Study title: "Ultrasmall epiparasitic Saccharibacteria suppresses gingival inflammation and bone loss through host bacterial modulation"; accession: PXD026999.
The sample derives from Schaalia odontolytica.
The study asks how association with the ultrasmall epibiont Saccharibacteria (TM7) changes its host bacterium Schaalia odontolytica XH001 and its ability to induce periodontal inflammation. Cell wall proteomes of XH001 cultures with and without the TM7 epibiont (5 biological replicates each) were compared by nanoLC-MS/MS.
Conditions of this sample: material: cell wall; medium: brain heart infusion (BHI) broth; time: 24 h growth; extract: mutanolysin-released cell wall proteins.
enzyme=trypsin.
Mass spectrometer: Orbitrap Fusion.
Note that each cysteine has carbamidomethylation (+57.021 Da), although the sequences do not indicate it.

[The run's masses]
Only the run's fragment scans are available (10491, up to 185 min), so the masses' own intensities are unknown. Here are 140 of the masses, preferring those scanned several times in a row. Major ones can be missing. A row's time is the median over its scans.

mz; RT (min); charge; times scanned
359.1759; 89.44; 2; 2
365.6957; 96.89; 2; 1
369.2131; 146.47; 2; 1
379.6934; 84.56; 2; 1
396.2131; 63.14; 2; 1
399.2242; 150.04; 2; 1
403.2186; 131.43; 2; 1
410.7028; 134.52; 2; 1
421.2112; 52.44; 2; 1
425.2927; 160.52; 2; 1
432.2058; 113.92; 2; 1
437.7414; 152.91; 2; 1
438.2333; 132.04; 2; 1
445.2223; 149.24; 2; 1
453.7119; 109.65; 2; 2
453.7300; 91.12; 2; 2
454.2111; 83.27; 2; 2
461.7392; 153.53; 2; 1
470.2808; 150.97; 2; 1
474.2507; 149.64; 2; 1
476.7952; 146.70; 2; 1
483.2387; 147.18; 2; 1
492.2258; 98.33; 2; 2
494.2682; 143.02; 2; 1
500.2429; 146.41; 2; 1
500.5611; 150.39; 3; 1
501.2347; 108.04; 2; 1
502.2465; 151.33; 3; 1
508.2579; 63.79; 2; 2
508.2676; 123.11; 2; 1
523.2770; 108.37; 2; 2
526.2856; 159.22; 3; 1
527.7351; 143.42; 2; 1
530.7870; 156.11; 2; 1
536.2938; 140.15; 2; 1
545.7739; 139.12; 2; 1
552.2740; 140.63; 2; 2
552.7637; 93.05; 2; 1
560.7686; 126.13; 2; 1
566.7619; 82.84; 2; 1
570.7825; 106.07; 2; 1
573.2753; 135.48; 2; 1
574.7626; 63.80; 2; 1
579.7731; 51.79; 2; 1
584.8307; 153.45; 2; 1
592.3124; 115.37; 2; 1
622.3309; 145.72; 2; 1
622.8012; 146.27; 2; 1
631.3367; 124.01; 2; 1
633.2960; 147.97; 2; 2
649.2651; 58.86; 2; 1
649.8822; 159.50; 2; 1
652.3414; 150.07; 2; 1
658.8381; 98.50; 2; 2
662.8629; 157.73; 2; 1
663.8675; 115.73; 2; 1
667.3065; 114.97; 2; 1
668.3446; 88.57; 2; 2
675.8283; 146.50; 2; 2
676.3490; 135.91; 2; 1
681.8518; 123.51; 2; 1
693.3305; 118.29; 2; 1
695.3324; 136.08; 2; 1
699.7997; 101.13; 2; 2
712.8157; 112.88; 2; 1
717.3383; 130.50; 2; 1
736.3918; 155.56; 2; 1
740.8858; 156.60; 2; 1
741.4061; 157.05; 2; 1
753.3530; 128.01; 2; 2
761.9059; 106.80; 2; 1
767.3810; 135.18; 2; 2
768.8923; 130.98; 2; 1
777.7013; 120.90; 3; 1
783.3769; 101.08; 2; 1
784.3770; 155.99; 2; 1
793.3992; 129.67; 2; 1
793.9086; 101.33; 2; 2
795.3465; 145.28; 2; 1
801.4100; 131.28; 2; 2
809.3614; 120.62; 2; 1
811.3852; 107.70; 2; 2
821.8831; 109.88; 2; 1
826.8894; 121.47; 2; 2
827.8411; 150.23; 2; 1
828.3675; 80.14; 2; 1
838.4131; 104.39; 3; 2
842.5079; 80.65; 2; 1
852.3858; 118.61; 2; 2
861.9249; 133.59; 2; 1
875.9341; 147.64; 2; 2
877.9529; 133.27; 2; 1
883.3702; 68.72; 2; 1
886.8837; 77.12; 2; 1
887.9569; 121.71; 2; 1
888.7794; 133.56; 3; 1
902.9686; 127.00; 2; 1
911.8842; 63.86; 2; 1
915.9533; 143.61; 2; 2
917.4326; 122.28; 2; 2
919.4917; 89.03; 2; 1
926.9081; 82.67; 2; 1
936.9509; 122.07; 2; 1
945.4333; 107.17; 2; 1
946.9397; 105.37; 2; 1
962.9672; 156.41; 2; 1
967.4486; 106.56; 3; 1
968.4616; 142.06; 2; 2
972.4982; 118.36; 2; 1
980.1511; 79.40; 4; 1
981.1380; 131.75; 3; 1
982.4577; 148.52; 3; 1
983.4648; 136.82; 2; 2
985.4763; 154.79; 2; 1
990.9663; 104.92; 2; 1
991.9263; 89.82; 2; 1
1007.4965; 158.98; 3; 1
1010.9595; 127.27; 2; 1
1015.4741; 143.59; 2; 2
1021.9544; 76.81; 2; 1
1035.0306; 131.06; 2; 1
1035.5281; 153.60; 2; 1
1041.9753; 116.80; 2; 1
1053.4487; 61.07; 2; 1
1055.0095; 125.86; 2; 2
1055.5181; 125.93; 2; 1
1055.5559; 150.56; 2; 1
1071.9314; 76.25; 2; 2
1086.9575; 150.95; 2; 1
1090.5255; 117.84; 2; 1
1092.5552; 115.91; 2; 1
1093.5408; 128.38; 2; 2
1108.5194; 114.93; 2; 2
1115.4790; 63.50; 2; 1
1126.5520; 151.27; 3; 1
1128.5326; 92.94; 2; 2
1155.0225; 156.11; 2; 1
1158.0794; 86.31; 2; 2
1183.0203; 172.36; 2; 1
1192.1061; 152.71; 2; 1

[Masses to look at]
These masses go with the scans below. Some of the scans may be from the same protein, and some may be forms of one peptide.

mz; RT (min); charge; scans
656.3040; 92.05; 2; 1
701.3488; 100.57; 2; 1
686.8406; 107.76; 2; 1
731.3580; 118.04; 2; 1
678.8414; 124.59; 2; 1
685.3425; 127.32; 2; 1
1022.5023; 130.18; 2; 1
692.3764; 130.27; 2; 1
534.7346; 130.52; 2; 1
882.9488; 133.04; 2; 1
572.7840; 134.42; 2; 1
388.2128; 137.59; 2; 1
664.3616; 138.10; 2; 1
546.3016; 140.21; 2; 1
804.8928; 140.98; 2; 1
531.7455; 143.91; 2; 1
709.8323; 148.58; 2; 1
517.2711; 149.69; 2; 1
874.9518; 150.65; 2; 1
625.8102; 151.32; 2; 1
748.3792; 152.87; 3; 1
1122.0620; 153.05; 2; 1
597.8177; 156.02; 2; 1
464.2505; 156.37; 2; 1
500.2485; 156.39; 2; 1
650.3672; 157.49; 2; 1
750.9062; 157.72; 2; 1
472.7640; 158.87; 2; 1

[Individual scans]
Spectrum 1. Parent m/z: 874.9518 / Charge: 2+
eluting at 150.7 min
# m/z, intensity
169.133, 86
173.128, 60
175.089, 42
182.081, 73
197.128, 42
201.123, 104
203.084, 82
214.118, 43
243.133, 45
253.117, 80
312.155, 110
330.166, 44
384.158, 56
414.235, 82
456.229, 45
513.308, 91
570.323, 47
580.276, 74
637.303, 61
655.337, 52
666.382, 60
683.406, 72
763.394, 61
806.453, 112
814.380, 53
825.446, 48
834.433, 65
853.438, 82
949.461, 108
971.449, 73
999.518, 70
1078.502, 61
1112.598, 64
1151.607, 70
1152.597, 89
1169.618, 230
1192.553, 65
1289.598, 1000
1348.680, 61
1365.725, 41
ID: TVVNVGIGGSDLGPVMAY (0.99)
From: Glucose-6-phosphate isomerase (pgi, A0A0V8RXU3)
Fragment annotation: 173.128 a2 | 182.081 y1 | 201.123 b2 | 253.117 y2 | 384.158 y3 | 414.235 b4 | 513.308 b5 | 570.323 b6 | 580.276 y5 | 637.303 y6 | 666.382 b7-NH3 | 683.406 b7 | 999.518 b11 | 1112.598 b12 | 1151.607 b13-H2O | 1152.597 b13-NH3 | 1169.618 b13 | 1365.725 b15

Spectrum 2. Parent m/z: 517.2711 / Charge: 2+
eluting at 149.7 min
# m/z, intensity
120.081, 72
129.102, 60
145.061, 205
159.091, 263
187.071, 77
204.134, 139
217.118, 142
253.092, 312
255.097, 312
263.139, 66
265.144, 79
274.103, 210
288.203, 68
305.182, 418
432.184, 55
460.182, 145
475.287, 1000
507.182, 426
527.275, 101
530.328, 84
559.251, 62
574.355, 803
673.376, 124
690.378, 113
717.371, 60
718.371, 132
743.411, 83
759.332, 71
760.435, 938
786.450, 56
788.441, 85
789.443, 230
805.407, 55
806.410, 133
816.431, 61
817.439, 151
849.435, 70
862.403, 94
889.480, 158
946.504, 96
ID: SGEWVGITGK (0.99)
From: Glucose-6-phosphate isomerase (pgi, A0A0V8RXU3)
Fragment annotation: 129.102 y1-H2O | 145.061 b2 | 159.091 immonium W | 187.071 internal GE | 204.134 y2 | 274.103 b3 | 305.182 y3 | 432.184 a4 | 460.182 b4 | 475.287 y5 | 559.251 b5 | 574.355 y6 | 743.411 y7-NH3 | 760.435 y7 | 889.480 y8 | 946.504 y9

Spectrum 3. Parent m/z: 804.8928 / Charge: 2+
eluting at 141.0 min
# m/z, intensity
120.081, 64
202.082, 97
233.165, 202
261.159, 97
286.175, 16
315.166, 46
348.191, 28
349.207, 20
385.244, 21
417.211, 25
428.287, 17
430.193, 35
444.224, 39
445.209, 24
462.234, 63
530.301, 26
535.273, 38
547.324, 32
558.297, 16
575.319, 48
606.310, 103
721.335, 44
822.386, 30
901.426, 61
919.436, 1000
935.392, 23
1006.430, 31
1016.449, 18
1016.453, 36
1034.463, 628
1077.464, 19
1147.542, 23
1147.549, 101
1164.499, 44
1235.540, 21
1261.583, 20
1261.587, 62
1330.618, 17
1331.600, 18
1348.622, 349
ID: FISNIDPTDAGETTK (0.99)
From: Glucose-6-phosphate isomerase (pgi, A0A0V8RXU3)
Fragment annotation: 120.081 immonium F | 202.082 internal SN | 233.165 a2 | 261.159 b2 | 315.166 internal ISN | 348.191 b3 | 349.207 y3 | 430.193 internal SNID | 444.224 b4-H2O | 445.209 b4-NH3 | 462.234 b4 | 535.273 y5 | 547.324 a5 | 558.297 b5-NH3 | 575.319 b5 | 606.310 y6 | 721.335 y7 | 822.386 y8 | 901.426 y9-H2O | 919.436 y9 | 1016.453 y10-H2O | 1034.463 y10 | 1147.549 y11 | 1261.587 y12 | 1330.618 y13-H2O | 1331.600 y13-NH3 | 1348.622 y13

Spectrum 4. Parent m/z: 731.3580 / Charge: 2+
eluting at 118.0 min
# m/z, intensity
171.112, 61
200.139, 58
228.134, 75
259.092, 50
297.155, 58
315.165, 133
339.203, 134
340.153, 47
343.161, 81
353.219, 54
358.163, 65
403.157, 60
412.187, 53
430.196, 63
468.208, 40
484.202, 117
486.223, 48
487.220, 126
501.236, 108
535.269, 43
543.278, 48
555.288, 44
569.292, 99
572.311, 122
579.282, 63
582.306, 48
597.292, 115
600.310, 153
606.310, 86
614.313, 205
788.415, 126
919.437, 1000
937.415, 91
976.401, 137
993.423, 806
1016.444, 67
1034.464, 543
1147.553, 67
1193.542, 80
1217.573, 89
Compared with scan 3, the neutral mass is about 147.07 Da lighter. Recurring here: scan 3's y5, y6, y9, y10 and y11. Moved by the same mass: scan 3's b4 to 315.165 (b3 here).
ID: ISNIDPTDAGETTK (0.90)
From: Glucose-6-phosphate isomerase (pgi, A0A0V8RXU3)
Fragment annotation: 297.155 b3-H2O | 315.165 b3 | 343.161 internal NID | 430.196 internal SNID | 535.269 y5 | 543.278 b5 | 606.310 y6 | 919.437 y9 | 1016.444 y10-H2O | 1034.464 y10 | 1147.553 y11

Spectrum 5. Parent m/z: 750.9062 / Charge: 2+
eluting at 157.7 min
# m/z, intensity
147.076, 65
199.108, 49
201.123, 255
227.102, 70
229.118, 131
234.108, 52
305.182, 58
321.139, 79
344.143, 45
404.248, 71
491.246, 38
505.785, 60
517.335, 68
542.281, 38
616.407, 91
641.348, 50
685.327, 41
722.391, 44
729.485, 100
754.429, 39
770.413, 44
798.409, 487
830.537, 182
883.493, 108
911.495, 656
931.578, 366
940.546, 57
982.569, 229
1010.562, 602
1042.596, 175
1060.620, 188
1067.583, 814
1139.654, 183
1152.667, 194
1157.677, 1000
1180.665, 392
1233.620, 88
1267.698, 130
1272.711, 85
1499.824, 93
ID: DLDPETTLVIVASK (0.90)
From: Glucose-6-phosphate isomerase (pgi, A0A0V8RXU3)
Fragment annotation: 199.108 internal PE-CO | 201.123 a2 | 227.102 internal PE | 229.118 b2 | 305.182 y3 | 344.143 b3 | 404.248 y4 | 517.335 y5 | 542.281 internal PETTL | 616.407 y6 | 641.348 internal PETTLV | 729.485 y7 | 830.537 y8 | 931.578 y9 | 1042.596 y10-H2O | 1060.620 y10 | 1139.654 y11-H2O | 1157.677 y11 | 1267.698 b12 | 1272.711 y12

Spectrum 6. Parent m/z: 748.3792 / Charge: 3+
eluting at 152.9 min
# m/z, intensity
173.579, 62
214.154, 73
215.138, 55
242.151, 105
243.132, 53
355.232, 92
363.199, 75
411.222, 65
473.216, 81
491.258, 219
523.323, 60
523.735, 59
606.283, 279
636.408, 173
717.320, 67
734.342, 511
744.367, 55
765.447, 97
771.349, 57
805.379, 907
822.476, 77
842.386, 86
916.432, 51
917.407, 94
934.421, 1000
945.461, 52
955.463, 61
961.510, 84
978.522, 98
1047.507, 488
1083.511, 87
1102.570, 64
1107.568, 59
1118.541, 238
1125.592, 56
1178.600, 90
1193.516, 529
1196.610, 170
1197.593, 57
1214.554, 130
ID: QILPAIEGSSEALEAQDQSTR (0.99)
From: Glucose-6-phosphate isomerase (pgi, A0A0V8RXU3)
Fragment annotation: 214.154 a2 | 215.138 internal IE-CO | 242.151 b2 | 243.132 internal IE | 355.232 b3 | 363.199 y3 | 411.222 internal PAIE | 491.258 y4 | 523.323 b5 | 606.283 y5 | 636.408 b6 | 717.320 y6-NH3 | 734.342 y6 | 765.447 b7 | 805.379 y7 | 822.476 b8 | 934.421 y8 | 978.522 b10-H2O | 1047.507 y9 | 1107.568 b11-H2O | 1118.541 y10 | 1178.600 b12-H2O | 1196.610 b12

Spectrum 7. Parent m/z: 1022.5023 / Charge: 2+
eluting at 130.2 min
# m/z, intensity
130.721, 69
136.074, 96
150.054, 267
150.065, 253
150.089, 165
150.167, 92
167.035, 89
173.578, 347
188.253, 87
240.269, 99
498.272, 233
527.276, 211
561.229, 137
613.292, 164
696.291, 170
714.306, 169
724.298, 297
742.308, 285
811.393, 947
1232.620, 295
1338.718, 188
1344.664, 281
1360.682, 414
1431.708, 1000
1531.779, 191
ID: AAENQVAGANTGGLDQTASLR (0.60)
From: Galactokinase (galK, A0A857A7Y7), if the peptide is right
Fragment annotation: 613.292 b6 | 1232.620 y12 | 1360.682 y14 | 1431.708 y15

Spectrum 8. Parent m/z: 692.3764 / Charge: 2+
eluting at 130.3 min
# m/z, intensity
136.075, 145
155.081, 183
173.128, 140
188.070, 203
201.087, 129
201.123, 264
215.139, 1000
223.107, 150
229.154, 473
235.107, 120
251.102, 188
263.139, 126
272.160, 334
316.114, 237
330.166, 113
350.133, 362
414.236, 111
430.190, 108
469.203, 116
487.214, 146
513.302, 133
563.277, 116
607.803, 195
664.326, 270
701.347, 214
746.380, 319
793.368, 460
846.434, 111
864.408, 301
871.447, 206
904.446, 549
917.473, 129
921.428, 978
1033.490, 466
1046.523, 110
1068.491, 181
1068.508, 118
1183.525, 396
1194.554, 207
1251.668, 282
Compared with scan 1, the neutral mass is about 365.15 Da lighter. The peaks in common include that scan's b2, b4 and b5. Moved by the same mass: that scan's y6 to 272.160 (y3 here).
ID: TVVNVGIGGSDLGPV (0.90)
From: Glucose-6-phosphate isomerase (pgi, A0A0V8RXU3)
Fragment annotation: 173.128 a2 | 201.123 b2 | 215.139 y2 | 272.160 y3 | 414.236 b4 | 513.302 b5 | 701.347 y8 | 871.447 y10

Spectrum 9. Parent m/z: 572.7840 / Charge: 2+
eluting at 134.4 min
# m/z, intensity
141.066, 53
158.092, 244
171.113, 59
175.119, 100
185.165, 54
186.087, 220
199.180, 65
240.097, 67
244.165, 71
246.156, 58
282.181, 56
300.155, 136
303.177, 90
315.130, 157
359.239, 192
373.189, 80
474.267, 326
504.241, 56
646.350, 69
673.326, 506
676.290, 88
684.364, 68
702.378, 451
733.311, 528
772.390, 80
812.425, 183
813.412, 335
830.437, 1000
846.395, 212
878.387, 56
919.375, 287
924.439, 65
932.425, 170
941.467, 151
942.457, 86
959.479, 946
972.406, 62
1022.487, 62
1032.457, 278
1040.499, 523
ID: NAEQEVDLAR (0.99)
From: RNA polymerase sigma factor SigA (sigA, A0A857A6L6)
Fragment annotation: 158.092 a2 | 175.119 y1 | 186.087 b2 | 246.156 y2 | 300.155 internal DLA | 315.130 b3 | 359.239 y3 | 474.267 y4 | 684.364 y6-H2O | 702.378 y6 | 812.425 y7-H2O | 813.412 y7-NH3 | 830.437 y7 | 941.467 y8-H2O | 942.457 y8-NH3 | 959.479 y8

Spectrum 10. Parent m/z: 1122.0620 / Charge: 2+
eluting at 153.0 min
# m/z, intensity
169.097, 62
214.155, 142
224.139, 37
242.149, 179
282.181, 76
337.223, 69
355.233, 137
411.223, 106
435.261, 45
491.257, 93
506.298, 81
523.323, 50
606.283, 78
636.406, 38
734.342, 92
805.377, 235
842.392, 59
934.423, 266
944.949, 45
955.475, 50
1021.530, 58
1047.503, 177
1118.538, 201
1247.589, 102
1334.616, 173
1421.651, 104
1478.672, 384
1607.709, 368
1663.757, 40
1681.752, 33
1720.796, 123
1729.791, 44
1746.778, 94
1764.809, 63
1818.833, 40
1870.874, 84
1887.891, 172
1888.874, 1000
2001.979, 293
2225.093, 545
Same neutral mass as scan 6, in a different charge state and at about the same time. Shared peaks include that scan's b6, y4, y5, y6, y7, y8, y9 and y10.
ID: QILPAIEGSSEALEAQDQSTR (0.99)
From: Glucose-6-phosphate isomerase (pgi, A0A0V8RXU3)
Fragment annotation: 169.097 internal PA | 214.155 a2 | 224.139 b2-H2O | 242.149 b2 | 282.181 internal LPA | 337.223 b3-H2O | 355.233 b3 | 411.223 internal PAIE | 435.261 b4-NH3 | 491.257 y4 | 506.298 b5-NH3 | 523.323 b5 | 606.283 y5 | 636.406 b6 | 734.342 y6 | 805.377 y7 | 934.423 y8 | 944.949 y18^2 | 1047.503 y9 | 1118.538 y10 | 1247.589 y11 | 1334.616 y12 | 1421.651 y13 | 1478.672 y14 | 1607.709 y15 | 1720.796 y16 | 1870.874 y18-H2O | 1888.874 y18 | 2001.979 y19

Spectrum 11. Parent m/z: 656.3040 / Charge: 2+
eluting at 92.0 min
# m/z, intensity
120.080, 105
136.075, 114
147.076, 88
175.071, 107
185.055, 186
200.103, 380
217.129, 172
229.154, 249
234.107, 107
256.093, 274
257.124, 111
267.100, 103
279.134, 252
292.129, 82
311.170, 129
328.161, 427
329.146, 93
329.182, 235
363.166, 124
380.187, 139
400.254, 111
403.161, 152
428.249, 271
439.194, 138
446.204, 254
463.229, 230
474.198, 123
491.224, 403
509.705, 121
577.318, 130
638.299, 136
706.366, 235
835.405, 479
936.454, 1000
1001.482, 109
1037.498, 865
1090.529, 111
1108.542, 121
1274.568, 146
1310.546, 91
ID: DSATTEETTEVK selected as M+1 (0.99)
From: RNA polymerase sigma factor SigA (sigA, A0A857A6L6)
Fragment annotation: 175.071 a2 | 185.055 b2-H2O | 229.154 y2-NH3 | 256.093 b3-H2O | 577.318 y5 | 706.366 y6 | 835.405 y7 | 936.454 y8 | 1037.498 y9 | 1090.529 y10-H2O | 1108.542 y10

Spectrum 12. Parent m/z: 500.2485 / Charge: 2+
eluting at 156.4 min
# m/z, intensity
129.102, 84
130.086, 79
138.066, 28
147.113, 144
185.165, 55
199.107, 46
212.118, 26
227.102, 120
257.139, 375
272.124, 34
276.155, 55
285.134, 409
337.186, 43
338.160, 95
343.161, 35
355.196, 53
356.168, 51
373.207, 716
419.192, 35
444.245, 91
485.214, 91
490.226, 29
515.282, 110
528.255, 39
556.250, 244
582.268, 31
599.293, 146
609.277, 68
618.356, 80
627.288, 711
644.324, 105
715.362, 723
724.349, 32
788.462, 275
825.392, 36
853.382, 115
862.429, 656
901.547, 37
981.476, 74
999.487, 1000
ID: HFAEAAPEK (0.99)
From: Glucose-6-phosphate isomerase (pgi, A0A0V8RXU3)
Fragment annotation: 129.102 y1-H2O | 130.086 y1-NH3 | 147.113 y1 | 199.107 internal PE-CO | 227.102 internal PE | 257.139 a2 | 272.124 internal AEA | 276.155 y2 | 285.134 b2 | 338.160 b3-H2O | 343.161 internal AEAA | 355.196 y3-H2O | 356.168 b3 | 373.207 y3 | 419.192 internal FAEA | 444.245 y4 | 485.214 b4 | 515.282 y5 | 528.255 a5 | 556.250 b5 | 599.293 a6 | 609.277 b6-H2O | 627.288 b6 | 644.324 y6 | 715.362 y7 | 825.392 a8 | 853.382 b8 | 862.429 y8 | 999.487 p

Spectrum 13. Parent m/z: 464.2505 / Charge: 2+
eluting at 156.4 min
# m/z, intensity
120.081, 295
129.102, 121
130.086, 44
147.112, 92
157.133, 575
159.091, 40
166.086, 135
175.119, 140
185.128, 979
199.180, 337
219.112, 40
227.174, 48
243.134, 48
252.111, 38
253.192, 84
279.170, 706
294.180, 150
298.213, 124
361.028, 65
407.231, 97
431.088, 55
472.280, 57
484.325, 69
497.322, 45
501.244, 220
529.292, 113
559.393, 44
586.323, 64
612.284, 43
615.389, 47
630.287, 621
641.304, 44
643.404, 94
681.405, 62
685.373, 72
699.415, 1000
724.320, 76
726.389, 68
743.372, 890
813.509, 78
ID: ALIEYYR (0.85)
From: Glucose-6-phosphate isomerase (pgi, A0A0V8RXU3)
Fragment annotation: 157.133 a2 | 175.119 y1 | 185.128 b2 | 199.180 internal LI-CO | 227.174 internal LI | 243.134 internal IE | 298.213 b3 | 501.244 y3 | 630.287 y4 | 743.372 y5

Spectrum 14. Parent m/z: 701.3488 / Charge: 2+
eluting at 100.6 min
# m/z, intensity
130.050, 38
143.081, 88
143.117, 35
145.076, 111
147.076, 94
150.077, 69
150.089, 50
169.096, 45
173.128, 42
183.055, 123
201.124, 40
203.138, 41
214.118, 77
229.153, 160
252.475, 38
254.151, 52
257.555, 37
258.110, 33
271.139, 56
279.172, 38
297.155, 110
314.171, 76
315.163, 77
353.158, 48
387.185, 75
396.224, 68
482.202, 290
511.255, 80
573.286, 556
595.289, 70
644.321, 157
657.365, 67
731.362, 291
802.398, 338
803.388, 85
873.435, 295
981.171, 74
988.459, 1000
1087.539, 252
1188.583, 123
ID: AAATVDAASAPAEEK (0.99)
From: RNA polymerase sigma factor SigA (sigA, A0A857A6L6)
Fragment annotation: 143.081 b2 | 169.096 internal AP | 173.128 internal TV-CO | 201.124 internal TV | 214.118 b3 | 258.110 internal DAA | 297.155 b4-H2O | 315.163 b4 | 387.185 y3-H2O | 396.224 b5-H2O | 511.255 b6-H2O | 573.286 y5 | 644.321 y6 | 731.362 y7 | 802.398 y8 | 873.435 y9 | 988.459 y10 | 1087.539 y11 | 1188.583 y12

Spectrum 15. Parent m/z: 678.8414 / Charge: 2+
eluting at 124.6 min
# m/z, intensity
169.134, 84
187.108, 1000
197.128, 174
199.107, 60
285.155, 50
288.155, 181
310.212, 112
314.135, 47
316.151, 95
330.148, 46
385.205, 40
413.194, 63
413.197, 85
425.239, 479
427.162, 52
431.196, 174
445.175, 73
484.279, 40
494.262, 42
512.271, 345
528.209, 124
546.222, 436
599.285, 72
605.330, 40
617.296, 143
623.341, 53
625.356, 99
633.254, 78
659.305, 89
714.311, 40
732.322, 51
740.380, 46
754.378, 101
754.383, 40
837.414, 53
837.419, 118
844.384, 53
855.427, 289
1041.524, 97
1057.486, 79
ID: SDIPVIDPTMTPA (0.99)
From: Glucose-6-phosphate isomerase (pgi, A0A0V8RXU3)
Fragment annotation: 169.134 internal PV-CO | 187.108 y2 | 197.128 internal PV | 199.107 internal PT | 288.155 y3 | 310.212 internal IPV | 314.135 internal DPT | 316.151 b3 | 330.148 internal PTM | 425.239 internal DIPV | 431.196 internal PTMT | 445.175 internal DPTM | 484.279 a5 | 494.262 b5-H2O | 512.271 b5 | 599.285 y6-H2O | 617.296 y6 | 623.341 internal PVIDPT | 625.356 b6 | 714.311 y7-H2O | 732.322 y7 | 740.380 b7 | 1041.524 y10

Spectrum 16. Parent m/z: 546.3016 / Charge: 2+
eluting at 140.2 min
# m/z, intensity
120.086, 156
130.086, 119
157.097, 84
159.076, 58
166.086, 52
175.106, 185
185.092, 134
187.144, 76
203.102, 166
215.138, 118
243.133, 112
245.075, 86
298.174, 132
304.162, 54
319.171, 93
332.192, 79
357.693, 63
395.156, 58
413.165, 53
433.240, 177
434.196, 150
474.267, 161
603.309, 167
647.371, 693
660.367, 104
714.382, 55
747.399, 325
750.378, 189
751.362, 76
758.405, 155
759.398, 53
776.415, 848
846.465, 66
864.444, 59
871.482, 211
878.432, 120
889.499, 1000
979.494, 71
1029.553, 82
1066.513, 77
ID: TTLETITNAK (0.99)
From: Glucose-6-phosphate isomerase (pgi, A0A0V8RXU3)
Fragment annotation: 130.086 y1-NH3 | 175.106 a2 | 185.092 b2-H2O | 187.144 internal TL-CO | 203.102 b2 | 215.138 internal TL | 243.133 internal LE | 298.174 b3-H2O | 332.192 y3 | 433.240 y4 | 647.371 y6 | 758.405 y7-H2O | 776.415 y7 | 871.482 y8-H2O | 889.499 y8

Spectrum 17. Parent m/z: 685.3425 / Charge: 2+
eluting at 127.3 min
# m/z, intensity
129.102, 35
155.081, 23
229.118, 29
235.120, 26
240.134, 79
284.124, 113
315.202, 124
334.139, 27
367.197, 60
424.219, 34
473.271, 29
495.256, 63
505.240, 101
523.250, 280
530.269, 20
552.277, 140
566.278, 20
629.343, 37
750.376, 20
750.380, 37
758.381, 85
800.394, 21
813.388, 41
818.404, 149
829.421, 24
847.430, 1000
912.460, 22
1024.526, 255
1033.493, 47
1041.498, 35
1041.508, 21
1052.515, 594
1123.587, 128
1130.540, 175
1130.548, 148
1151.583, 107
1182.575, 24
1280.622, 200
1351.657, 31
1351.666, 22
ID: [Gln->pyro-Glu]-QKPGEPPTPHVEA (0.99)
From: AI-2E family transporter (APY09_00395, A0A0V8RXS5)
Fragment annotation: 155.081 internal PG | 229.118 internal VE | 235.120 internal PH | 240.134 b2 | 284.124 internal PGE | 424.219 y8^2 | 495.256 a5 | 505.240 b5-H2O | 523.250 b5 | 530.269 internal PPTPH | 552.277 y5 | 629.343 internal PPTPHV | 750.376 y7 | 800.394 b8-H2O | 818.404 b8 | 829.421 y8-H2O | 847.430 y8 | 1024.526 a10 | 1033.493 y10 | 1052.515 b10 | 1123.587 a11 | 1130.548 y11 | 1151.583 b11 | 1280.622 b12

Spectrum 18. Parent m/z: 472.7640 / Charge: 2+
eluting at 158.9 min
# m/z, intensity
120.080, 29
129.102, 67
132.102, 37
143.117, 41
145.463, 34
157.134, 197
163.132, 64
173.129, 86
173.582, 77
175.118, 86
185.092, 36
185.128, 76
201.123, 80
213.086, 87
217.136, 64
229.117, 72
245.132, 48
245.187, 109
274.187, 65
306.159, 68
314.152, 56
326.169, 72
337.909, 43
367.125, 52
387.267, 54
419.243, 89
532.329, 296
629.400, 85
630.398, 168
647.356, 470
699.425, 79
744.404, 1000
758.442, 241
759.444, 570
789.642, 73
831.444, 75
ID: LSPDLLMR (0.99)
From: Dihydrodipicolinate synthase family protein (APY09_04660, A0A0V8S052)
Fragment annotation: 173.129 a2 | 175.118 y1 | 185.092 internal SP | 201.123 b2 | 213.086 internal PD | 217.136 internal LM-CO | 229.117 internal DL | 245.132 internal LM | 306.159 y2 | 326.169 internal PDL | 419.243 y3 | 532.329 y4 | 647.356 y5 | 744.404 y6 | 831.444 y7

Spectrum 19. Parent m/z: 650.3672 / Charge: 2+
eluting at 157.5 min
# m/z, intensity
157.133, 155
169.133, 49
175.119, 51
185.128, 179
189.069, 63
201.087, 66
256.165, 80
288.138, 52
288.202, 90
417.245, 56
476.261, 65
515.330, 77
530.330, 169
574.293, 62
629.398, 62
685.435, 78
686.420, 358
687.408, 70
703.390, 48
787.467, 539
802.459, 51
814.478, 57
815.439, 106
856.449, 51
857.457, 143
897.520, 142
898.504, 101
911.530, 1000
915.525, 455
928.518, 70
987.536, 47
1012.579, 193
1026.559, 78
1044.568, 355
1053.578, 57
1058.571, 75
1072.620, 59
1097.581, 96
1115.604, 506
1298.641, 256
ID: ALAEQTGVLELR (0.99)
From: Glucose-6-phosphate isomerase (pgi, A0A0V8RXU3)
Fragment annotation: 157.133 a2 | 175.119 y1 | 185.128 b2 | 201.087 internal AE | 256.165 b3 | 288.202 y2 | 417.245 y3 | 530.330 y4 | 629.398 y5 | 686.420 y6 | 787.467 y7 | 897.520 y8-H2O | 898.504 y8-NH3 | 915.525 y8 | 1026.559 y9-H2O | 1044.568 y9 | 1115.604 y10

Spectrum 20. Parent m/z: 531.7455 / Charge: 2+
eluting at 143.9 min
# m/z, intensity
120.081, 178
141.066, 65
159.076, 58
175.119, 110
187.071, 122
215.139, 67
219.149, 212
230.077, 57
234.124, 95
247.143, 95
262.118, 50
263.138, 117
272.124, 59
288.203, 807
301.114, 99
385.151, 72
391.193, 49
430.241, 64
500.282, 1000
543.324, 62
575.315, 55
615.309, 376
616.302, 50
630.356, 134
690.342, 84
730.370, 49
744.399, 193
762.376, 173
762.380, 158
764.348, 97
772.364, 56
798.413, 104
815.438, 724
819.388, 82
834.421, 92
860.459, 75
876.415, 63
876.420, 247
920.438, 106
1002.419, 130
ID: ADNFDPDLR (0.99)
From: Glucose-6-phosphate isomerase (pgi, A0A0V8RXU3)
Fragment annotation: 120.081 immonium F | 159.076 a2 | 175.119 y1 | 187.071 b2 | 230.077 internal DN | 234.124 internal NF-CO | 262.118 internal NF | 288.203 y2 | 301.114 b3 | 500.282 y4 | 615.309 y5 | 762.376 y6 | 876.420 y7

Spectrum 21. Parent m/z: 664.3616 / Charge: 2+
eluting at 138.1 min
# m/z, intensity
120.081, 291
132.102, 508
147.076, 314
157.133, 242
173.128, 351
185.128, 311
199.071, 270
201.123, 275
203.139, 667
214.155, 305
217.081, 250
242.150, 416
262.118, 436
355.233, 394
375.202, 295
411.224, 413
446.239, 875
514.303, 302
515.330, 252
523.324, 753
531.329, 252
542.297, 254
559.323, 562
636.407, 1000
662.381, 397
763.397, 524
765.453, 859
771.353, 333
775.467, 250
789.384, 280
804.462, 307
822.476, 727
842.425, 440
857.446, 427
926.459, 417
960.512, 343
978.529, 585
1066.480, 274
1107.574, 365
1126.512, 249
Against scan 10, the neutral mass is about 915.40 Da lighter. The peaks in common include that scan's b2, b3, b5 and b6. Shifted by that mass: that scan's y9 to 132.102 (y1 here), y10 to 203.139 (y2 here).
ID: QILPAIEGSSEAL (0.99)
From: Glucose-6-phosphate isomerase (pgi, A0A0V8RXU3)
Fragment annotation: 132.102 y1 | 185.128 y2-H2O | 199.071 internal SE-H2O | 203.139 y2 | 214.155 a2 | 217.081 internal SE | 242.150 b2 | 355.233 b3 | 411.224 internal PAIE | 523.324 b5 | 636.407 b6 | 765.453 b7 | 804.462 b8-H2O | 822.476 b8 | 978.529 b10-H2O | 1107.574 b11-H2O

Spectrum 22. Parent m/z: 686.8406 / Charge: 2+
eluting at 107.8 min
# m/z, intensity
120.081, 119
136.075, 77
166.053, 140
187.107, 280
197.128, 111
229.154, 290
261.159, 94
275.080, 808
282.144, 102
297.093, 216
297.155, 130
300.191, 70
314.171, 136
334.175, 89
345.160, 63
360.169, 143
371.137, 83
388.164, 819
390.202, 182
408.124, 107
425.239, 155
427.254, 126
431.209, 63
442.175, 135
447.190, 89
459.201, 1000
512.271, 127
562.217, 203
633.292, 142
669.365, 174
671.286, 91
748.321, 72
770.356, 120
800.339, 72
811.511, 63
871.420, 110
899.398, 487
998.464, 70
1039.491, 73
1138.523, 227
Relative to scan 15, this peptide measures about 16.00 Da heavier. Recurring here: that scan's b5 and y2. Shifted by that mass: scan 15's y6 to 633.292, y7 to 748.321.
ID: SDIPVIDPTM[Oxidation]TPA (0.70)
From: Glucose-6-phosphate isomerase (pgi, A0A0V8RXU3), if the peptide is right
Fragment annotation: 187.107 y2 | 512.271 b5 | 633.292 y6 | 748.321 y7

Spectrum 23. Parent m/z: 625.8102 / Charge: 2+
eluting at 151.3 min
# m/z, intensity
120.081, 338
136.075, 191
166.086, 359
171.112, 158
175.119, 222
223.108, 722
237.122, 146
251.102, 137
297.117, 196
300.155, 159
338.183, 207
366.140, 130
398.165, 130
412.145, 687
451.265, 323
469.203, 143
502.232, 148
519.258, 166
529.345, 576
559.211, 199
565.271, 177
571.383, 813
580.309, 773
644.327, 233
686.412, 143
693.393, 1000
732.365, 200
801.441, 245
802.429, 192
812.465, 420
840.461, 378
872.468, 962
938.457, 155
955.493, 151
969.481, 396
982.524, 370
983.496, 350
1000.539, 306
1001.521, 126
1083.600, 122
ID: VAEFGIDPANAF (0.75)
From: Glucose-6-phosphate isomerase (pgi, A0A0V8RXU3), if the peptide is right
Fragment annotation: 120.081 immonium F | 166.086 y1 | 171.112 b2 | 237.122 y2 | 300.155 b3 | 502.232 y5-NH3 | 519.258 y5 | 732.365 b7

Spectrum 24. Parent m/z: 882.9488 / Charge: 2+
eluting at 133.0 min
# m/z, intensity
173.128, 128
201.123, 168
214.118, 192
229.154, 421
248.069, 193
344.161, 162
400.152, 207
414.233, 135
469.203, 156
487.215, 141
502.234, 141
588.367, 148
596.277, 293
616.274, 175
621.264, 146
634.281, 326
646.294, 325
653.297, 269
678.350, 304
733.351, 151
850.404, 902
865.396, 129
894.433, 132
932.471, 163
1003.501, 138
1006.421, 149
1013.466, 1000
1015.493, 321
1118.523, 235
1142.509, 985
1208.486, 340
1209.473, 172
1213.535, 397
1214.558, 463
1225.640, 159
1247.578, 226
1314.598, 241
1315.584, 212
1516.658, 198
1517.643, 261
Against scan 1, the neutral mass is about 15.99 Da heavier. The peaks in common include scan 1's b2 and b4. Shifted by that mass: that scan's y3 to 400.152, y5 to 596.277, y6 to 653.297.
ID: TVVNVGIGGSDLGPVM[Oxidation]AY (0.75)
From: Glucose-6-phosphate isomerase (pgi, A0A0V8RXU3), if the peptide is right
Fragment annotation: 173.128 a2 | 201.123 b2 | 400.152 y3 | 414.233 b4 | 596.277 y5 | 653.297 y6

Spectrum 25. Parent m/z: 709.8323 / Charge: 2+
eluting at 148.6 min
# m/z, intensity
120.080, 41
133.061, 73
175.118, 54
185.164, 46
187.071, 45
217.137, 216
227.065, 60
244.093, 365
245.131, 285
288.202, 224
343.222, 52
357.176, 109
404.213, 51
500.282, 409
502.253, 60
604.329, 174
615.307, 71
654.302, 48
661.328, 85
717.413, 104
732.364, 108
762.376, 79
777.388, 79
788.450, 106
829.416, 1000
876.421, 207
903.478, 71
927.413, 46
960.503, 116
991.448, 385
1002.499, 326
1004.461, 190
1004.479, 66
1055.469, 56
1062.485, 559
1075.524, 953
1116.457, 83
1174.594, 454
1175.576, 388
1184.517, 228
Relative to scan 20, the neutral mass is about 356.17 Da heavier. Shared peaks include that scan's y1, y2, y4, y5, y6 and y7.
ID: DQLADNFDPDLR (0.99)
From: Glucose-6-phosphate isomerase (pgi, A0A0V8RXU3)
Fragment annotation: 120.080 immonium F | 175.118 y1 | 227.065 b2-NH3 | 244.093 b2 | 288.202 y2 | 357.176 b3 | 500.282 y4 | 615.307 y5 | 762.376 y6 | 876.421 y7 | 991.448 y8 | 1062.485 y9 | 1175.576 y10

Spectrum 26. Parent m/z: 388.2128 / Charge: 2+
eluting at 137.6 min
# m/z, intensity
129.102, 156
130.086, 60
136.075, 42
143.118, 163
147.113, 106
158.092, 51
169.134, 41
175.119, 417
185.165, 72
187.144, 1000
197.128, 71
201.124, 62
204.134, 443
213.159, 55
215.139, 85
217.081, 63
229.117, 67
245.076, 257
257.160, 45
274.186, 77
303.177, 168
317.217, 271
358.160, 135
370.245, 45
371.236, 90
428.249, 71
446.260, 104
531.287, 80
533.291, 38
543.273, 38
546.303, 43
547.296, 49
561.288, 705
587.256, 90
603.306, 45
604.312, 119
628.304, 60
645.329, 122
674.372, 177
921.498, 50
ID: TLDEIGK (0.99)
From: RNA polymerase sigma factor SigA (sigA, A0A857A6L6)
Fragment annotation: 129.102 y1-H2O | 130.086 y1-NH3 | 147.113 y1 | 187.144 a2 | 197.128 b2-H2O | 201.124 internal LD-CO | 204.134 y2 | 215.139 b2 | 217.081 internal DE-CO | 229.117 internal LD | 245.076 internal DE | 317.217 y3 | 358.160 internal LDE | 428.249 y4-H2O | 446.260 y4 | 543.273 y5-H2O | 561.288 y5 | 674.372 y6

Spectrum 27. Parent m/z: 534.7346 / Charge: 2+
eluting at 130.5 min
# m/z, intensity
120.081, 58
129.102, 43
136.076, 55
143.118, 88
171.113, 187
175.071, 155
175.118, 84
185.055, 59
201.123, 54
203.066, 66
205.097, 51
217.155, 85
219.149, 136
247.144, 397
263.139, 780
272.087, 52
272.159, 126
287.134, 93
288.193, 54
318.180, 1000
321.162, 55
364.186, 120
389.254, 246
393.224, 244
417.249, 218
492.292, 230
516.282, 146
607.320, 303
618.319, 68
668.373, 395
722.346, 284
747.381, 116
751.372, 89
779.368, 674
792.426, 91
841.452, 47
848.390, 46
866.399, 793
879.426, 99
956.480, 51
ID: DSSGDDVAFR (0.99)
From: Dihydrodipicolinate synthase family protein (APY09_04660, A0A0V8S052)
Fragment annotation: 120.081 immonium F | 175.071 a2 | 175.118 y1 | 185.055 b2-H2O | 203.066 b2 | 272.087 b3-H2O | 318.180 internal VAF | 393.224 y3 | 492.292 y4 | 607.320 y5 | 722.346 y6 | 779.368 y7 | 848.390 y8-H2O | 866.399 y8

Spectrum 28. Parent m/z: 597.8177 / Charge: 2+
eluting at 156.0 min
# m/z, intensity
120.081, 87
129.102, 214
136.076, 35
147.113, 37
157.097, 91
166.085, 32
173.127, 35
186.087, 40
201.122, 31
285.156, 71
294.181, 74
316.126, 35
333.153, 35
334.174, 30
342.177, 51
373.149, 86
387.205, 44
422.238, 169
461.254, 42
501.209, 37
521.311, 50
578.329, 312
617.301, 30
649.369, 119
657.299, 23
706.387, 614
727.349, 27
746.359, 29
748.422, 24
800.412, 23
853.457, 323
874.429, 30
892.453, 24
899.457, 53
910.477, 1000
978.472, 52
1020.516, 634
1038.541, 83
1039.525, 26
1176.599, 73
ID: GVQGFGAGVGAFK (0.99)
From: Dihydrodipicolinate synthase family protein (APY09_04660, A0A0V8S052)
Fragment annotation: 120.081 immonium F | 129.102 a2 | 147.113 y1 | 157.097 b2 | 186.087 internal QG | 285.156 b3 | 294.181 y2 | 333.153 internal QGF | 342.177 b4 | 422.238 y4 | 521.311 y5 | 578.329 y6 | 617.301 b7 | 649.369 y7 | 657.299 b8-NH3 | 706.387 y8 | 853.457 y9 | 910.477 y10 | 1038.541 y11

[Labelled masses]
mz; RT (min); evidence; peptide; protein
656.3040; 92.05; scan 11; DSATTEETTEVK selected as M+1; sigA
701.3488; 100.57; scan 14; AAATVDAASAPAEEK; sigA
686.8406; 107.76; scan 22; SDIPVIDPTM[Oxidation]TPA (uncertain); pgi, if the peptide is right
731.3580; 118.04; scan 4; ISNIDPTDAGETTK; pgi
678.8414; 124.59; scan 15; SDIPVIDPTMTPA; pgi
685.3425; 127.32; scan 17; [Gln->pyro-Glu]-QKPGEPPTPHVEA; AI-2E family transporter (A0A0V8RXS5)
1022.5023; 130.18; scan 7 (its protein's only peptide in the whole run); AAENQVAGANTGGLDQTASLR (uncertain); galK, if the peptide is right (rests on one peptide)
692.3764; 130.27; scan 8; TVVNVGIGGSDLGPV; pgi
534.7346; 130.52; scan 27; DSSGDDVAFR; Dihydrodipicolinate synthase family protein (A0A0V8S052)
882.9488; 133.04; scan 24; TVVNVGIGGSDLGPVM[Oxidation]AY (uncertain); pgi, if the peptide is right
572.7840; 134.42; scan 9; NAEQEVDLAR; sigA
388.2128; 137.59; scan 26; TLDEIGK; sigA
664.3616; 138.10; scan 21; QILPAIEGSSEAL; pgi
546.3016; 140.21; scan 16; TTLETITNAK; pgi
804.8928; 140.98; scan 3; FISNIDPTDAGETTK; pgi
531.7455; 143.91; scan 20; ADNFDPDLR; pgi
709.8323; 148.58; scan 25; DQLADNFDPDLR; pgi
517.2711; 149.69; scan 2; SGEWVGITGK; pgi
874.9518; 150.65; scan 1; TVVNVGIGGSDLGPVMAY; pgi
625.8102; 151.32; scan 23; VAEFGIDPANAF (uncertain); pgi, if the peptide is right
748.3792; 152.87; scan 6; QILPAIEGSSEALEAQDQSTR; pgi
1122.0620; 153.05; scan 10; QILPAIEGSSEALEAQDQSTR; pgi
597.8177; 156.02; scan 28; GVQGFGAGVGAFK; Dihydrodipicolinate synthase family protein (A0A0V8S052)
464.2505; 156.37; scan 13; ALIEYYR; pgi
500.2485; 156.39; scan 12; HFAEAAPEK; pgi
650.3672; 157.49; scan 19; ALAEQTGVLELR; pgi
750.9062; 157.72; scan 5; DLDPETTLVIVASK; pgi
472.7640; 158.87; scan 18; LSPDLLMR; Dihydrodipicolinate synthase family protein (A0A0V8S052)

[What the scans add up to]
- Scans 1, 2, 3, 4, 5, 6, 8, 10, 12, 13, 15, 16, 19, 20, 21 and 25: 15 peptides of Glucose-6-phosphate isomerase (pgi, A0A0V8RXU3). These scans cover residues 2-14, 19-30, 69-80, 137-146, 150-167, 182-210, 213-222, 315-323 and 527-554 of its 559 residues. Scans 22, 23 and 24 may belong here too.
- Scans 9, 11, 14 and 26: 4 peptides of RNA polymerase sigma factor SigA (sigA, A0A857A6L6). These scans cover residues 15-26, 38-52, 278-287 and 521-527 of its 561 residues.
- Scans 18, 27 and 28: 3 peptides of Dihydrodipicolinate synthase family protein (APY09_04660, A0A0V8S052). These scans cover residues 146-153, 165-174 and 253-265 of its 305 residues.